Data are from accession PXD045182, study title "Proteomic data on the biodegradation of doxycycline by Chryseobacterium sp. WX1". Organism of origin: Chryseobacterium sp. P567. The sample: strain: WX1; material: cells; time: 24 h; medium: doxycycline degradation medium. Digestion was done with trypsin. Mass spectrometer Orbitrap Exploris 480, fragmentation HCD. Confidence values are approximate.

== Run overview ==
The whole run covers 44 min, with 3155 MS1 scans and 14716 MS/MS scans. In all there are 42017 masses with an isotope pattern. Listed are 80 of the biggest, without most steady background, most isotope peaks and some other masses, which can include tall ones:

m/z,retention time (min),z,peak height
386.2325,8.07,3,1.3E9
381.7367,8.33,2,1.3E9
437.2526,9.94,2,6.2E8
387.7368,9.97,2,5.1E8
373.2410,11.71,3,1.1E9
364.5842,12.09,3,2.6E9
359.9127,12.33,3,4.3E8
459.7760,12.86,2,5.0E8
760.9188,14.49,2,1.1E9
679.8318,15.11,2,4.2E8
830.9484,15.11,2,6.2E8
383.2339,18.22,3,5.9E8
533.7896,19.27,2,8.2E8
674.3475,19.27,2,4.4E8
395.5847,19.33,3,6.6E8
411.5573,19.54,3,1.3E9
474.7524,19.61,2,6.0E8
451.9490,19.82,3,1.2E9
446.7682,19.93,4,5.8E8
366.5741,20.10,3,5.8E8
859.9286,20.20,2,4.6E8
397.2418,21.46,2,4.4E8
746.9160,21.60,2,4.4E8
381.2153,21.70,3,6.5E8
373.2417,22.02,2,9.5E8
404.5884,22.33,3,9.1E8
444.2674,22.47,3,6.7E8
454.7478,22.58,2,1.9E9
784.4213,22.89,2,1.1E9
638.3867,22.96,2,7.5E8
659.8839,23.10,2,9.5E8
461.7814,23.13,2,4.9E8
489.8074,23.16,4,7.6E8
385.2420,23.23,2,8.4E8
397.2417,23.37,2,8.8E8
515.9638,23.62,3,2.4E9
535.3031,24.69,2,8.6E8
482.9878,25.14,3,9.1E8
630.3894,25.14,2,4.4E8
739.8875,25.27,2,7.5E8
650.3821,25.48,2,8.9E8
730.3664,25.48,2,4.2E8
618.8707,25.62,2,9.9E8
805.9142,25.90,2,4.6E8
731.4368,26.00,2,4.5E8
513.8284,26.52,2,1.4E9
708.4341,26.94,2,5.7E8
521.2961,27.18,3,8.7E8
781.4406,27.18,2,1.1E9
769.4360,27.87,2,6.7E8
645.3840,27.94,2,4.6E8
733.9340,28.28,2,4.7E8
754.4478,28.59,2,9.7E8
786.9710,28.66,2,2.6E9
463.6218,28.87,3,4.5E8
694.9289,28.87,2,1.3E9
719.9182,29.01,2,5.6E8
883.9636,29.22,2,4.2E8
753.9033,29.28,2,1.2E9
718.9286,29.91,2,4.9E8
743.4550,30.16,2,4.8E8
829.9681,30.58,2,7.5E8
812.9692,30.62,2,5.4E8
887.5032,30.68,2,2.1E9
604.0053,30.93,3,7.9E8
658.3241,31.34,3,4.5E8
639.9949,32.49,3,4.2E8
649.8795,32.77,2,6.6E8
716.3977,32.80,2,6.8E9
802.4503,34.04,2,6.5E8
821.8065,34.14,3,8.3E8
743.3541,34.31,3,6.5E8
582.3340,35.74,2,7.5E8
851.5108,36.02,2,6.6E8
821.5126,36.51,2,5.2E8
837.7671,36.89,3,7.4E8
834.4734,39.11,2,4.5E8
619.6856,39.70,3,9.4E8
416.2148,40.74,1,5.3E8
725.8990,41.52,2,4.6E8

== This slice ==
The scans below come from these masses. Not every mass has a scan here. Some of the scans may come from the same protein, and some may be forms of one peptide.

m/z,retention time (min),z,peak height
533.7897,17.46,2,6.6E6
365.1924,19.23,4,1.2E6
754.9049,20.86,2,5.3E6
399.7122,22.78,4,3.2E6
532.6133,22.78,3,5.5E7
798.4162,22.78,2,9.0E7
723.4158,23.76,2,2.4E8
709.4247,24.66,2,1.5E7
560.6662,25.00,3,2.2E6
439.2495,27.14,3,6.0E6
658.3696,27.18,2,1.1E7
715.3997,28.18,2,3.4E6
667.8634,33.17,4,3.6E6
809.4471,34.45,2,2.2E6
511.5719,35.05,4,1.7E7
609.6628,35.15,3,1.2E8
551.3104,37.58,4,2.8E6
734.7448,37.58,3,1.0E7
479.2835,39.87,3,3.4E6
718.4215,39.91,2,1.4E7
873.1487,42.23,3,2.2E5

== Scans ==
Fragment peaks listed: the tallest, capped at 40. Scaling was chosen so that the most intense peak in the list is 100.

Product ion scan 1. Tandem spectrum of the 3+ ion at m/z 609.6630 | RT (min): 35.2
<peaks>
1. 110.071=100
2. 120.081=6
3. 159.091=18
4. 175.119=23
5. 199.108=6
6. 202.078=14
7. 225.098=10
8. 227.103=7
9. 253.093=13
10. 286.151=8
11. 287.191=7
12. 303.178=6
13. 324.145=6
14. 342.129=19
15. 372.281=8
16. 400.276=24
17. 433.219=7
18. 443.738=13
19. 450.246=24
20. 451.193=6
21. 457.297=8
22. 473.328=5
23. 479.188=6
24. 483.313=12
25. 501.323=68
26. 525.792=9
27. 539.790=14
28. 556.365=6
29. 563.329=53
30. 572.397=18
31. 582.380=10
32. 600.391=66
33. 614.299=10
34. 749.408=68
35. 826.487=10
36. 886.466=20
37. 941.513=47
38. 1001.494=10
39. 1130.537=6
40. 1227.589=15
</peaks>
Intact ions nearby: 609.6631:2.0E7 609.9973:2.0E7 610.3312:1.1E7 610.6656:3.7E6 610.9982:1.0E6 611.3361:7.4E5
Marked peaks:
110.071  immonium H
120.081  immonium F
159.091  immonium W
175.119  y1
199.108  int(PE-CO)
225.098  int(DH-CO)
227.103  int(PE)
253.093  int(DH)
286.151  y2-NH3
287.191  b1
303.178  y2
324.145  int(HW)
342.129  int(PED)
372.281  a2
400.276  b2
433.219  y3-NH3
443.738  y6++
450.246  y3
473.328  a3
479.188  int(PEDH)
483.313  b3-H2O
501.323  b3
539.790  b8++
563.329  y4
572.397  a4
582.380  b4-H2O
600.391  b4
614.299  y9++
749.408  y5
826.487  b6
886.466  y6
941.513  b7
1001.494  y7
1130.537  y8
1227.589  y9
Peptide call: [+229.1629]-GITVPEDHWIFQR (confident, 99%)
Protein: NUDIX domain-containing protein (EU348_21365, A0A411DTE6, Chryseobacterium indologenes)

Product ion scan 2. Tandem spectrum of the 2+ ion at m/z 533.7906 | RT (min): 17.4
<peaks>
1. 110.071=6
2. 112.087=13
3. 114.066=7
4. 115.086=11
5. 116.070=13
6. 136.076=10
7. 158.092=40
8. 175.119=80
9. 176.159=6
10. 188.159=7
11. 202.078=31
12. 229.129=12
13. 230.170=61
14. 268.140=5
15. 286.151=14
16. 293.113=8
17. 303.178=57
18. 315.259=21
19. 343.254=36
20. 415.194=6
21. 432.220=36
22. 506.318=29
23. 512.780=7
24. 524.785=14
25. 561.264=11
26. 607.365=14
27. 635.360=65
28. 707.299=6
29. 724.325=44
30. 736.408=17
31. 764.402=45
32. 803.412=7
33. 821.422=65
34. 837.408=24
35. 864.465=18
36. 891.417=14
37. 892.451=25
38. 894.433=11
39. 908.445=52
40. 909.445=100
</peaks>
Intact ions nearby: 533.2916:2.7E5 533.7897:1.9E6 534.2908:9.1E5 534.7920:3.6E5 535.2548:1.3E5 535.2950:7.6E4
Marked peaks:
112.087  immonium R-NH3
136.076  immonium Y
158.092  y1-NH3
175.119  y1
229.129  y2-NH3
230.170  whole tag
286.151  y3-NH3
293.113  int(YE)
303.178  y3
315.259  a1
343.254  b1
415.194  y4-NH3
432.220  y4
506.318  b2
524.785  precursor-H2O++
561.264  y5
607.365  a3
635.360  b3
707.299  y6-NH3
724.325  y6
736.408  a4
764.402  b4
803.412  b5-H2O
821.422  b5
Peptide call: [+229.1629]-LYEEGAR (confident, 99%)
Protein: Type I polyketide synthase (EG352_08180, A0AAD0YUY0, Chryseobacterium indologenes)

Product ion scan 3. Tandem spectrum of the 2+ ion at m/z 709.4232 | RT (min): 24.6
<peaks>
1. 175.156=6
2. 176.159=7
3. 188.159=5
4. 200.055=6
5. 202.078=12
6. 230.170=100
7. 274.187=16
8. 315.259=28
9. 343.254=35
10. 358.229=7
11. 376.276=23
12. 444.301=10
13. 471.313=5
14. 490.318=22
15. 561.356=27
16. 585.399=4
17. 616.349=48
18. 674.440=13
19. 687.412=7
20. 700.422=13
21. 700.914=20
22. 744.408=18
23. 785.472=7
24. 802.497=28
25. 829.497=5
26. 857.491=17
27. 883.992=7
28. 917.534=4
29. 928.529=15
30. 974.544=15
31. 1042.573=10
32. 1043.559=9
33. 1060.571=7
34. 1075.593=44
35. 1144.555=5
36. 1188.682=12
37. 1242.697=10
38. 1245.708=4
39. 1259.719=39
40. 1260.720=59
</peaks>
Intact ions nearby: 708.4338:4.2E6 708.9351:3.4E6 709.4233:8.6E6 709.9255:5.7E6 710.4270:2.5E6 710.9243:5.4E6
Marked peaks:
230.170  whole tag
315.259  a1
343.254  b1
376.276  y1
444.301  b2
490.318  y2
561.356  y3
616.349  b4
674.440  y4
700.422  precursor-H2O++
700.914  precursor-NH3++
744.408  b5
785.472  y5-NH3
802.497  y5
829.497  a6
857.491  b6
928.529  b7
974.544  y7
1042.573  b8
1075.593  y8
Peptide call: [+229.1629]-ITGDQLANK[+229.1629] (confident, 99%)
Protein: Uncharacterized protein (SAMN05421785_11268, A0A1N7QIZ4, Chryseobacterium gambrini)

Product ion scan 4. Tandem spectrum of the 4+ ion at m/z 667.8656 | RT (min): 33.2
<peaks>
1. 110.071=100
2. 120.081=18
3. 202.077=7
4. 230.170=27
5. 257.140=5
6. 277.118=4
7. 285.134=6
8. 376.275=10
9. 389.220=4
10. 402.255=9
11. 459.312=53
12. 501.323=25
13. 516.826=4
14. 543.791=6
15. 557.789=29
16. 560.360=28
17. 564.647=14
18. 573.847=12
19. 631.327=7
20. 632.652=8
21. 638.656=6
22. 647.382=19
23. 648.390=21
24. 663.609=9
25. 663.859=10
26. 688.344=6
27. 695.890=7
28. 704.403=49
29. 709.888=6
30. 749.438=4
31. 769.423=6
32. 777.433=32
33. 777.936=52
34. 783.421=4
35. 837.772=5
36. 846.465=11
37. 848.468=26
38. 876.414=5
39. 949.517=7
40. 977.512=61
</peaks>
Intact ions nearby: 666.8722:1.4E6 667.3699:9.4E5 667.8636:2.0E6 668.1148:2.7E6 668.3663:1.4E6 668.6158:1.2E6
Marked peaks:
110.071  immonium H
120.081  immonium F
230.170  whole tag
257.140  int(HF-CO)
277.118  int(FE)
285.134  int(HF)
376.275  y1
402.255  b2
459.312  y4++
501.323  b3
516.826  y5++
557.789  b8++
560.360  y3
564.647  y10+++
573.847  y6++
631.327  b9++
647.382  y7++
648.390  b4
663.609  precursor-NH3++++
663.859  precursor-NH3++++ isotope
688.344  b10++
695.890  y8-NH3++
704.403  y8++
749.438  a5
769.423  y9-NH3++
777.433  b5
777.936  y9++
846.465  y10++
848.468  b6
876.414  b13++
949.517  a7
977.512  b7
Peptide call: [+229.1629]-TAVFEAEHFNFNDK[+229.1629]PSK[+229.1629] (confident, 99%)
Protein: DUF6438 domain-containing protein (EU348_16910, A0A411DQY4, Chryseobacterium indologenes)

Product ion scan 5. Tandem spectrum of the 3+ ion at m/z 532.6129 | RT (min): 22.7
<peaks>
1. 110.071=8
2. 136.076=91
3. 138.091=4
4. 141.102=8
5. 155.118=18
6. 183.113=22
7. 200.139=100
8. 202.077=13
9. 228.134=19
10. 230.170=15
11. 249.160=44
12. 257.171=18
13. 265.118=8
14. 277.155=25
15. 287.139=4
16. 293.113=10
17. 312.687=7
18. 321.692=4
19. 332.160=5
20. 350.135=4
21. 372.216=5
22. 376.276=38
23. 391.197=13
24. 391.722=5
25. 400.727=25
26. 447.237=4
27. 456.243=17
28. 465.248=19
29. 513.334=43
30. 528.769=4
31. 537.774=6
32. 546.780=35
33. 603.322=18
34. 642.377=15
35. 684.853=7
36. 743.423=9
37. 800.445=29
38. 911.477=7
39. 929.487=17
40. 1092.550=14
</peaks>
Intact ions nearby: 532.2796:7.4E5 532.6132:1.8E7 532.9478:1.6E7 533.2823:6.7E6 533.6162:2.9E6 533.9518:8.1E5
Marked peaks:
110.071  immonium H
136.076  immonium Y
200.139  a2
228.134  b2
230.170  whole tag
249.160  int(LY-CO)
257.171  y2++
265.118  int(YE-CO)
277.155  int(LY)
293.113  int(YE)
312.687  y3-H2O++
321.692  y3++
350.135  int(YEG)
372.216  y4++
376.276  y1
391.197  b3
391.722  y5-H2O++
400.727  y5++
456.243  y6-H2O++
465.248  y6++
513.334  y2
537.774  y7-H2O++
546.780  y7++
603.322  y8++
642.377  y3
684.853  y9++
743.423  y4
800.445  y5
911.477  y6-H2O
929.487  y6
1092.550  y7
Peptide call: NLYLYEGTEHK[+229.1629] (confident, 99%)
Protein: Large ribosomal subunit protein uL13 (rplM, A0A1N7QVY3, Chryseobacterium gambrini)

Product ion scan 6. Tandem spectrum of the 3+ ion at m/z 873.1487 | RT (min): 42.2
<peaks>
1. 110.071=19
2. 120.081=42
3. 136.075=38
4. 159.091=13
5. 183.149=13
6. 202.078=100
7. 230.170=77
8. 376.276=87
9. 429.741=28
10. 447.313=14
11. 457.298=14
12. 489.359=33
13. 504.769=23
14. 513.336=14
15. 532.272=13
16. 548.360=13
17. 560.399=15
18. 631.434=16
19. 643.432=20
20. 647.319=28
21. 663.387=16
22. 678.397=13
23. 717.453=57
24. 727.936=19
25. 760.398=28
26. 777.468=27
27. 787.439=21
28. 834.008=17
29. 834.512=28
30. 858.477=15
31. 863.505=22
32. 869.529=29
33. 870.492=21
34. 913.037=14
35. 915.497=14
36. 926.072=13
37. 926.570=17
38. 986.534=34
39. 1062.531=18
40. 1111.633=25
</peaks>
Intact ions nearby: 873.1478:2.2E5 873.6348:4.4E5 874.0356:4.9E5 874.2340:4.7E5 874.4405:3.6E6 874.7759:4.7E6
Marked peaks:
110.071  immonium H
136.075  immonium Y
230.170  whole tag
376.276  y1
513.336  y2
787.439  b5
858.477  b6
986.534  b7
1111.633  y8
Peptide call: [+229.1629]-DEVTLAQIMIYPSLTEAHK[+229.1629] (fairly confident, 90%)
Protein: Peptidylprolyl isomerase (EU348_16520, A0A411DQT4, Chryseobacterium indologenes)

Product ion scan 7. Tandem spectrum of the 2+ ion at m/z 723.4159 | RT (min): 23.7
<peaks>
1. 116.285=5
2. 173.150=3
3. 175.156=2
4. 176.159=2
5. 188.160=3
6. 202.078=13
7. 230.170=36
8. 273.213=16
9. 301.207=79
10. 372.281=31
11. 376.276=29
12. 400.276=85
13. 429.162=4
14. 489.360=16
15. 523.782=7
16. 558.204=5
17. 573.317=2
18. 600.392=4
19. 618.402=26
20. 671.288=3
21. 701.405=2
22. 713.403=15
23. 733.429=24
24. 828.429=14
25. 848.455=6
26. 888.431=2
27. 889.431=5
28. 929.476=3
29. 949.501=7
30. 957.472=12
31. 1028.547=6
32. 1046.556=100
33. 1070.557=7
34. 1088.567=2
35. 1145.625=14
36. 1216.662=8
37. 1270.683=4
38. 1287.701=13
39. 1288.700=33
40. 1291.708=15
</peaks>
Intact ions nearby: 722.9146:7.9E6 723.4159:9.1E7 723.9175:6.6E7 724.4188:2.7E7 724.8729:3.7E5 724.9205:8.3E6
Marked peaks:
230.170  whole tag
273.213  a1
301.207  b1
372.281  a2
376.276  y1
400.276  b2
429.162  int(PTDD)
489.360  y2
523.782  y7++
558.204  int(PTDDE)
573.317  y8++
600.392  y3-H2O
618.402  y3
671.288  int(PTDDEI)
713.403  b5
733.429  y4
828.429  b6
848.455  y5
929.476  a7
949.501  y6
957.472  b7
1028.547  y7-H2O
1046.556  y7
1070.557  b8
1145.625  y8
Peptide call: [+229.1629]-AVPTDDEIK[+229.1629] (confident, 99%)
Protein: Peptidylprolyl isomerase (EU348_16520, A0A411DQT4, Chryseobacterium indologenes)

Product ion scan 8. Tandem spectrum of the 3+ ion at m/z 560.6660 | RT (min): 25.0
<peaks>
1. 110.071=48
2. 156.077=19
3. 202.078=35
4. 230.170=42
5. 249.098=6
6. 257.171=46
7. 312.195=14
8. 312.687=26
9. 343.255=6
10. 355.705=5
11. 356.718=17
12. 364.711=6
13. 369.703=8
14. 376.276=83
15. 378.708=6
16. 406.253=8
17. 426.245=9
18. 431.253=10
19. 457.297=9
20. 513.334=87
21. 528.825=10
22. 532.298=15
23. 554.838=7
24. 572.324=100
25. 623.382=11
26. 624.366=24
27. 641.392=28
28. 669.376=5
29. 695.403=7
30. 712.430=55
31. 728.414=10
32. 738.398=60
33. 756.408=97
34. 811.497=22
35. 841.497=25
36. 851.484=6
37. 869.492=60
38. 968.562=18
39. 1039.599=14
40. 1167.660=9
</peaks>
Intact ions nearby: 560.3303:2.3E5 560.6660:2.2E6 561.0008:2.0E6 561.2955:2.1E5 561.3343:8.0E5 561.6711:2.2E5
Marked peaks:
110.071  immonium H
230.170  whole tag
257.171  y2++
312.687  y3-NH3++
343.255  b1
356.718  y4++
376.276  y1
406.253  y5++
457.297  b2
513.334  y2
554.838  y8++
572.324  b3
623.382  y3-H2O
624.366  y3-NH3
641.392  y3
669.376  b4
695.403  y4-NH3
712.430  y4
728.414  a5
738.398  b5-H2O
756.408  b5
811.497  y5
841.497  a6
851.484  b6-H2O
869.492  b6
968.562  b7
1039.599  b8
1167.660  b9
Peptide call: [+229.1629]-LNDPSIVAQHK[+229.1629] (confident, 99%)
Protein: Uncharacterized protein (SAMN05421785_11279, A0A1N7QJ30, Chryseobacterium gambrini)

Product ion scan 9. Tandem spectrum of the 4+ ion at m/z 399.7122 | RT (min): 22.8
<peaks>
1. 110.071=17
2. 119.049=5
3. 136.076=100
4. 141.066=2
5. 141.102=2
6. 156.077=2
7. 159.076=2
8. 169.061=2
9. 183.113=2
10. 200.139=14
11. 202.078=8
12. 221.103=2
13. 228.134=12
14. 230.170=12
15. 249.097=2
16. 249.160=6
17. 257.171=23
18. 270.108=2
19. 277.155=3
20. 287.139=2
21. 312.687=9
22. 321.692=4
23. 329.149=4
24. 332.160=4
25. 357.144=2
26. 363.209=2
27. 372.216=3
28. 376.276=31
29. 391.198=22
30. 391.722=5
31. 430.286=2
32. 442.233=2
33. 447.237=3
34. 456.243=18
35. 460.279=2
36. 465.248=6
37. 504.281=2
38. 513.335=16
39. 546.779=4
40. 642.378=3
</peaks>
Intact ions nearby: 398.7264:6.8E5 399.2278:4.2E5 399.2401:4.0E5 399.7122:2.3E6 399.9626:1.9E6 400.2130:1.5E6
The same neutral mass as scan 5, at another charge and at about the same time. Recurring here: that scan's y1, y2, y2++, y3, y3++, y4++, y6++ and y7++.
Marked peaks:
110.071  immonium H
136.076  immonium Y
141.066  int(GT-H2O)
159.076  int(GT)
200.139  a2
228.134  b2
230.170  whole tag
249.160  int(LY-CO)
257.171  y2++
277.155  int(LY)
312.687  y3-H2O++
321.692  y3++
372.216  y4++
376.276  y1
391.198  b3
391.722  y5-H2O++
456.243  y6-H2O++
465.248  y6++
504.281  b4
513.335  y2
546.779  y7++
642.378  y3
Peptide call: NLYLYEGTEHK[+229.1629] (confident, 99%)
Protein: Large ribosomal subunit protein uL13 (rplM, A0A1N7QVY3, Chryseobacterium gambrini)

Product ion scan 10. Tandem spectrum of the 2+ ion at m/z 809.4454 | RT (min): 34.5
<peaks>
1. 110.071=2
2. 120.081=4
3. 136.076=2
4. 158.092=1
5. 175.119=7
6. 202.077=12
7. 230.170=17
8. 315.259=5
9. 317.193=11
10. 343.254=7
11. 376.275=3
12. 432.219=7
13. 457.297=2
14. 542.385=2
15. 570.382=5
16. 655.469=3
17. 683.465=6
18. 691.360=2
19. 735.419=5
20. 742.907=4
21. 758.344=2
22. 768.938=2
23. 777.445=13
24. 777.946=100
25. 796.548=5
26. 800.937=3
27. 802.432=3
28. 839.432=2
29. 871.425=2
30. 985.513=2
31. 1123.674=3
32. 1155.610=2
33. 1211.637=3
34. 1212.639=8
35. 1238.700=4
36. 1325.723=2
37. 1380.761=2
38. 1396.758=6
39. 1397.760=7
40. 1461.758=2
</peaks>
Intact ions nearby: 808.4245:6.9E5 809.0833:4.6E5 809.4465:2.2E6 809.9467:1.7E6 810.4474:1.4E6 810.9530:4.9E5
Marked peaks:
158.092  y1-NH3
175.119  y1
230.170  whole tag
315.259  a1
317.193  y3
343.254  b1
432.219  y4
457.297  b3
542.385  a4
570.382  b4
655.469  a5
683.465  b5
758.344  y7-CH4SO
777.445  precursor-CH4SO++
796.548  b6
800.937  precursor-NH3++
871.425  y8-CH4SO
1211.637  y12-CH4SO
Peptide call: [+229.1629]-IGGLILM[+15.9949]QDDAAR (confident, 99%)
Protein: beta-N-acetylhexosaminidase (EG352_17800, A0AAD1DW46, Chryseobacterium indologenes)

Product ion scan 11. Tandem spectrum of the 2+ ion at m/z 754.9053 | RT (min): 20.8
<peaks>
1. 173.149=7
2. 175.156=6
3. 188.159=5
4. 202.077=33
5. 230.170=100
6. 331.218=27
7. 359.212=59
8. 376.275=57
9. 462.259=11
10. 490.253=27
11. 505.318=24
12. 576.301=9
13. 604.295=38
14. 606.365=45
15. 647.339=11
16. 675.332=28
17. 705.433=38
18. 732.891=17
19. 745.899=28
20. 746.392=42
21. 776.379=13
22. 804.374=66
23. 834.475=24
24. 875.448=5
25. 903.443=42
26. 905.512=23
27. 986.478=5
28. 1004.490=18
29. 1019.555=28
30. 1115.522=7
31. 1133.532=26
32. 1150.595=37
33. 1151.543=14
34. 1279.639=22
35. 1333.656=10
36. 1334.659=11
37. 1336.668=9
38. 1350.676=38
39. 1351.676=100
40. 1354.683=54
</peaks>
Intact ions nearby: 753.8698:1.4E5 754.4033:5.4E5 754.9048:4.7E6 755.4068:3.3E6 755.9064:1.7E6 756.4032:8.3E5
Marked peaks:
230.170  whole tag
331.218  a1
359.212  b1
376.275  y1
462.259  a2
490.253  b2
505.318  y2
576.301  a3
604.295  b3
606.365  y3
647.339  a4
675.332  b4
705.433  y4
745.899  precursor-H2O++
746.392  precursor-NH3++
776.379  a5
804.374  b5
834.475  y5
875.448  a6
903.443  b6
905.512  y6
986.478  b7-H2O
1004.490  b7
1019.555  y7
1115.522  b8-H2O
1133.532  b8
1150.595  y8
Peptide call: [+229.1629]-EMNAEVTEK[+229.1629] (confident, 99%)
Protein: Phospholipase (EU348_06760, A0A411DKL8, Chryseobacterium indologenes)

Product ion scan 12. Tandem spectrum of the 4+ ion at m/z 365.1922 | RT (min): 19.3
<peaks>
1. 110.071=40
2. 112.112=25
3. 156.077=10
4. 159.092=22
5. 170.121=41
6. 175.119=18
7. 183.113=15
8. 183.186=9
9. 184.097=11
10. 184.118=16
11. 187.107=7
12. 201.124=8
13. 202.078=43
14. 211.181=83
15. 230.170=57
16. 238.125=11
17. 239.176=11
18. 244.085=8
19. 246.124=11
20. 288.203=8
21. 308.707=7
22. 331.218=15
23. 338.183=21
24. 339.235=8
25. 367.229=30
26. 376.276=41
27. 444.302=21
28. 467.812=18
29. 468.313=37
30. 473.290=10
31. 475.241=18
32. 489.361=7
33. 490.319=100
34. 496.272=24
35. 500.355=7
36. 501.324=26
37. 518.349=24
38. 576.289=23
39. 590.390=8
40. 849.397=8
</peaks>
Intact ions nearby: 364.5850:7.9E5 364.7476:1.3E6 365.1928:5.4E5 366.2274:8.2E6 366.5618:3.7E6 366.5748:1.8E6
Marked peaks:
110.071  immonium H
159.092  immonium W
175.119  y1
184.118  b1++
230.170  whole tag
238.125  y3++
338.183  y2
339.235  a1
367.229  b1
475.241  y3
496.272  b2
576.289  y4
849.397  y6
Peptide call: [+229.1629]-HELSWTHYR (confident, 99%)
Protein: DUF1016 domain-containing protein (EU348_14860, A0A411DPY4, Chryseobacterium indologenes)

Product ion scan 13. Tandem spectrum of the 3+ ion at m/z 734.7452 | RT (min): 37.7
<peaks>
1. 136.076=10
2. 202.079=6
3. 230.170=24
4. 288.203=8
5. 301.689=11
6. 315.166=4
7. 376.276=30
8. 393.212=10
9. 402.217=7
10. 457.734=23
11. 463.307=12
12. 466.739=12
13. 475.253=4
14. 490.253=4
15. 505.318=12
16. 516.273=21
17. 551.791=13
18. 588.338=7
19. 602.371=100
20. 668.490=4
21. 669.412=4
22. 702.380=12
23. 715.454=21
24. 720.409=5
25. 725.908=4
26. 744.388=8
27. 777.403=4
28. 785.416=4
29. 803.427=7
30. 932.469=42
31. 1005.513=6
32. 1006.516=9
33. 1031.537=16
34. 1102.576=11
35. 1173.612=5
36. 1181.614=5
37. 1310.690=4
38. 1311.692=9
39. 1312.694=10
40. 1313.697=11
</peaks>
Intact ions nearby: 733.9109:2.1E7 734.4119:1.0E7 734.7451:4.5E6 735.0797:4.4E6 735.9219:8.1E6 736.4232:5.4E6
Marked peaks:
230.170  whole tag
301.689  y3++
315.166  int(SNL)
376.276  y1
475.253  b2
505.318  y2
588.338  b3
602.371  y3
702.380  b4
715.454  y4
785.416  b5-H2O
803.427  b5
932.469  b6
1031.537  b7
1102.576  b8
1173.612  b9
Peptide call: [+229.1629]-MNINTEVAASNLLPEK[+229.1629] (confident, 99%)
Protein: NUDIX domain-containing protein (EU348_21365, A0A411DTE6, Chryseobacterium indologenes)

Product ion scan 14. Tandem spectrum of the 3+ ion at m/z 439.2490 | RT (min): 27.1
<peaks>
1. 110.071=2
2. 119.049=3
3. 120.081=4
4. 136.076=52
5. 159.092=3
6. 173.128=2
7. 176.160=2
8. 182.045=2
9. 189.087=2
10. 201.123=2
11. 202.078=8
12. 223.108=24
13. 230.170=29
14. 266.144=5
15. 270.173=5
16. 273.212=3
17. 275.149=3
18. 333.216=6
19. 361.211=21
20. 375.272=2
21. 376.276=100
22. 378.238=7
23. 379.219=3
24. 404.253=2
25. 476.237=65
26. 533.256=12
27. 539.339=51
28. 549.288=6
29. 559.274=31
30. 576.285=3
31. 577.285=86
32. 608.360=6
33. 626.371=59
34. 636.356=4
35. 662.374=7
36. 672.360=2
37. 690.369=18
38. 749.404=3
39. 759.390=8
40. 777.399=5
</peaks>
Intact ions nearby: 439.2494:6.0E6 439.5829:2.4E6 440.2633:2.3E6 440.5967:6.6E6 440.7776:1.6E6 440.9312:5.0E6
Marked peaks:
136.076  immonium Y
173.128  int(LS-CO)
201.123  int(LS)
230.170  whole tag
270.173  y2++
333.216  a1
361.211  b1
376.276  y1
476.237  b2
539.339  y2
549.288  a3
559.274  b3-H2O
577.285  b3
608.360  y3-H2O
626.371  y3
662.374  a4
672.360  b4-H2O
690.369  b4
749.404  a5
759.390  b5-H2O
777.399  b5
Peptide call: [+229.1629]-MN[+0.9840]TLSYK[+229.1629] (confident, 99%)
Protein: Large ribosomal subunit protein uL13 (rplM, A0A1N7QVY3, Chryseobacterium gambrini)

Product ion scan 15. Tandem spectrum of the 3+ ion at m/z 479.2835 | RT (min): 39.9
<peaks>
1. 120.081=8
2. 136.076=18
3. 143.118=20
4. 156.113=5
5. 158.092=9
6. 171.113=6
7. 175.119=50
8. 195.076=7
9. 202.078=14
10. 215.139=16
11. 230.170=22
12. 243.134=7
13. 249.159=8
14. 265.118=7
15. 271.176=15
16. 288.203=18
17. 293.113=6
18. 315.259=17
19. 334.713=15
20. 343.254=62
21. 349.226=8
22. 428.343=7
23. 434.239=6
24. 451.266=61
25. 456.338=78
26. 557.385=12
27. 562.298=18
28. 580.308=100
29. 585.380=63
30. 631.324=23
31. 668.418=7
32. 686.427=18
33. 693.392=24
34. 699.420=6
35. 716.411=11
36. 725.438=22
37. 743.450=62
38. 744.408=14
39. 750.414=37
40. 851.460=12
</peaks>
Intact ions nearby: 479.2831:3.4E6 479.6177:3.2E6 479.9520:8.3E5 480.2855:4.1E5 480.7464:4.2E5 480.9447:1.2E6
Marked peaks:
136.076  immonium Y
143.118  int(GL-CO)
158.092  y1-NH3
171.113  int(GL)
175.119  y1
215.139  int(IE-CO)
230.170  whole tag
243.134  int(IE)
265.118  int(EY-CO)
271.176  y2-NH3
288.203  y2
293.113  int(EY)
315.259  a1
343.254  b1
428.343  a2
434.239  y3-NH3
451.266  y3
456.338  b2
557.385  a3
562.298  y4-H2O
580.308  y4
585.380  b3
668.418  b4-H2O
686.427  b4
693.392  y5
725.438  b5-H2O
743.450  b5
750.414  y6
851.460  y7
Peptide call: [+229.1629]-IIETGLEYLR (confident, 99%)
Protein: NUDIX domain-containing protein (EU348_21365, A0A411DTE6, Chryseobacterium indologenes)

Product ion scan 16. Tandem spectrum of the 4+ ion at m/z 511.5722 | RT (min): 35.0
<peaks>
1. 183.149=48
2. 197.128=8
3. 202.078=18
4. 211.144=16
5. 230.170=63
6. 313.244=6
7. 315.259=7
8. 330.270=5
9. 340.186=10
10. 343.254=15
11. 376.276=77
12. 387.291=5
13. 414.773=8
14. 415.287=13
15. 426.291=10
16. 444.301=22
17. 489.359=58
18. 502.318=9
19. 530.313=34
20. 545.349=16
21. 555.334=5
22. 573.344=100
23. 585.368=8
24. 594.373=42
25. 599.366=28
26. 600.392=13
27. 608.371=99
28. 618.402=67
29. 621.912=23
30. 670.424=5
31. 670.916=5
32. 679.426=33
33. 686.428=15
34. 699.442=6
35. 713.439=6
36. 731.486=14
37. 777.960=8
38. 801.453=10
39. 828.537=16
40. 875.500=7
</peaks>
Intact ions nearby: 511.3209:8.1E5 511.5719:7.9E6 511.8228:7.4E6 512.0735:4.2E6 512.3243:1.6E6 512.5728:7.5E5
Marked peaks:
183.149  int(PI-CO)
211.144  int(PI)
230.170  whole tag
315.259  a1
340.186  int(PIQ[+0.9840])
343.254  b1
376.276  y1
387.291  int(GK[+229.1629]-CO)
414.773  y5++
415.287  int(GK[+229.1629])
426.291  b2-H2O
444.301  b2
489.359  y2
530.313  int(N[+0.9840]GK[+229.1629])
545.349  a3
555.334  b3-H2O
573.344  b3
599.366  b7-H2O++
600.392  y3-H2O
608.371  b7++
618.402  y3
621.912  y7++
670.916  y8-NH3++
679.426  y8++
686.428  b4
713.439  b9++
731.486  y4
777.960  b10++
801.453  b5
828.537  y5
Peptide call: [+229.1629]-LTELN[+0.9840]GK[+229.1629]PIQ[+0.9840]LK[+229.1629] (confident, 99%)
Protein: a variant or close relative of META domain-containing protein (EU348_15030, A0A411DPZ2, Chryseobacterium indologenes)

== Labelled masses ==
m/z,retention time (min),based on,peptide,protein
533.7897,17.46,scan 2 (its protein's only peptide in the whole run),[+229.1629]-LYEEGAR,Type I polyketide synthase (A0AAD0YUY0) (rests on one peptide)
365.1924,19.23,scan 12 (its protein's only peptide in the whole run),[+229.1629]-HELSWTHYR,DUF1016 domain-containing protein (A0A411DPY4) (rests on one peptide)
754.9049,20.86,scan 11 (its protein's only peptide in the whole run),[+229.1629]-EMNAEVTEK[+229.1629],Phospholipase (A0A411DKL8) (rests on one peptide)
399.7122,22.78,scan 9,NLYLYEGTEHK[+229.1629],rplM
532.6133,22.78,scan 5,NLYLYEGTEHK[+229.1629],rplM
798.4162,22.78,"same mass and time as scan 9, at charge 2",NLYLYEGTEHK[+229.1629],rplM
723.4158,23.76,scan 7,[+229.1629]-AVPTDDEIK[+229.1629],Peptidylprolyl isomerase (A0A411DQT4)
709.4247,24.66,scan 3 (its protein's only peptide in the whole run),[+229.1629]-ITGDQLANK[+229.1629],Uncharacterized protein (A0A1N7QIZ4) (rests on one peptide)
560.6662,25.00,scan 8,[+229.1629]-LNDPSIVAQHK[+229.1629],Uncharacterized protein (A0A1N7QJ30)
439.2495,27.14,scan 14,[+229.1629]-MN[+0.9840]TLSYK[+229.1629],rplM
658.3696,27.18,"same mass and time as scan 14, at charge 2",[+229.1629]-MN[+0.9840]TLSYK[+229.1629],rplM
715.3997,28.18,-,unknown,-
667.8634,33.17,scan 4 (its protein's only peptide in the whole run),[+229.1629]-TAVFEAEHFNFNDK[+229.1629]PSK[+229.1629],DUF6438 domain-containing protein (A0A411DQY4) (rests on one peptide)
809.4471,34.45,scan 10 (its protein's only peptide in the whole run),[+229.1629]-IGGLILM[+15.9949]QDDAAR,beta-N-acetylhexosaminidase (A0AAD1DW46) (rests on one peptide)
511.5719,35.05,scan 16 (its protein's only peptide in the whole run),[+229.1629]-LTELN[+0.9840]GK[+229.1629]PIQ[+0.9840]LK[+229.1629],a variant or close relative of META domain-containing protein (A0A411DPZ2) (rests on one peptide)
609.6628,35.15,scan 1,[+229.1629]-GITVPEDHWIFQR,NUDIX domain-containing protein (A0A411DTE6)
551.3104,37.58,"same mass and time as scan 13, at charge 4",[+229.1629]-MNINTEVAASNLLPEK[+229.1629],NUDIX domain-containing protein (A0A411DTE6)
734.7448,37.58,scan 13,[+229.1629]-MNINTEVAASNLLPEK[+229.1629],NUDIX domain-containing protein (A0A411DTE6)
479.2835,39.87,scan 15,[+229.1629]-IIETGLEYLR,NUDIX domain-containing protein (A0A411DTE6)
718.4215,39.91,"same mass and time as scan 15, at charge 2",[+229.1629]-IIETGLEYLR,NUDIX domain-containing protein (A0A411DTE6)
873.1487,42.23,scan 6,[+229.1629]-DEVTLAQIMIYPSLTEAHK[+229.1629],Peptidylprolyl isomerase (A0A411DQT4)

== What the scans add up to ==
- Scans 1, 13 and 15: 3 peptides of NUDIX domain-containing protein (EU348_21365, A0A411DTE6, Chryseobacterium indologenes). These scans cover residues 109-121 and 165-190 of its 262 residues.
- Scans 5, 9 and 14: 2 peptides of Large ribosomal subunit protein uL13 (rplM, A0A1N7QVY3, Chryseobacterium gambrini). These scans cover residues 1-7 and 126-136 of its 151 residues.
- Scans 6 and 7: 2 peptides of Peptidylprolyl isomerase (EU348_16520, A0A411DQT4, Chryseobacterium indologenes). These scans cover residues 178-196 and 292-300 of its 455 residues.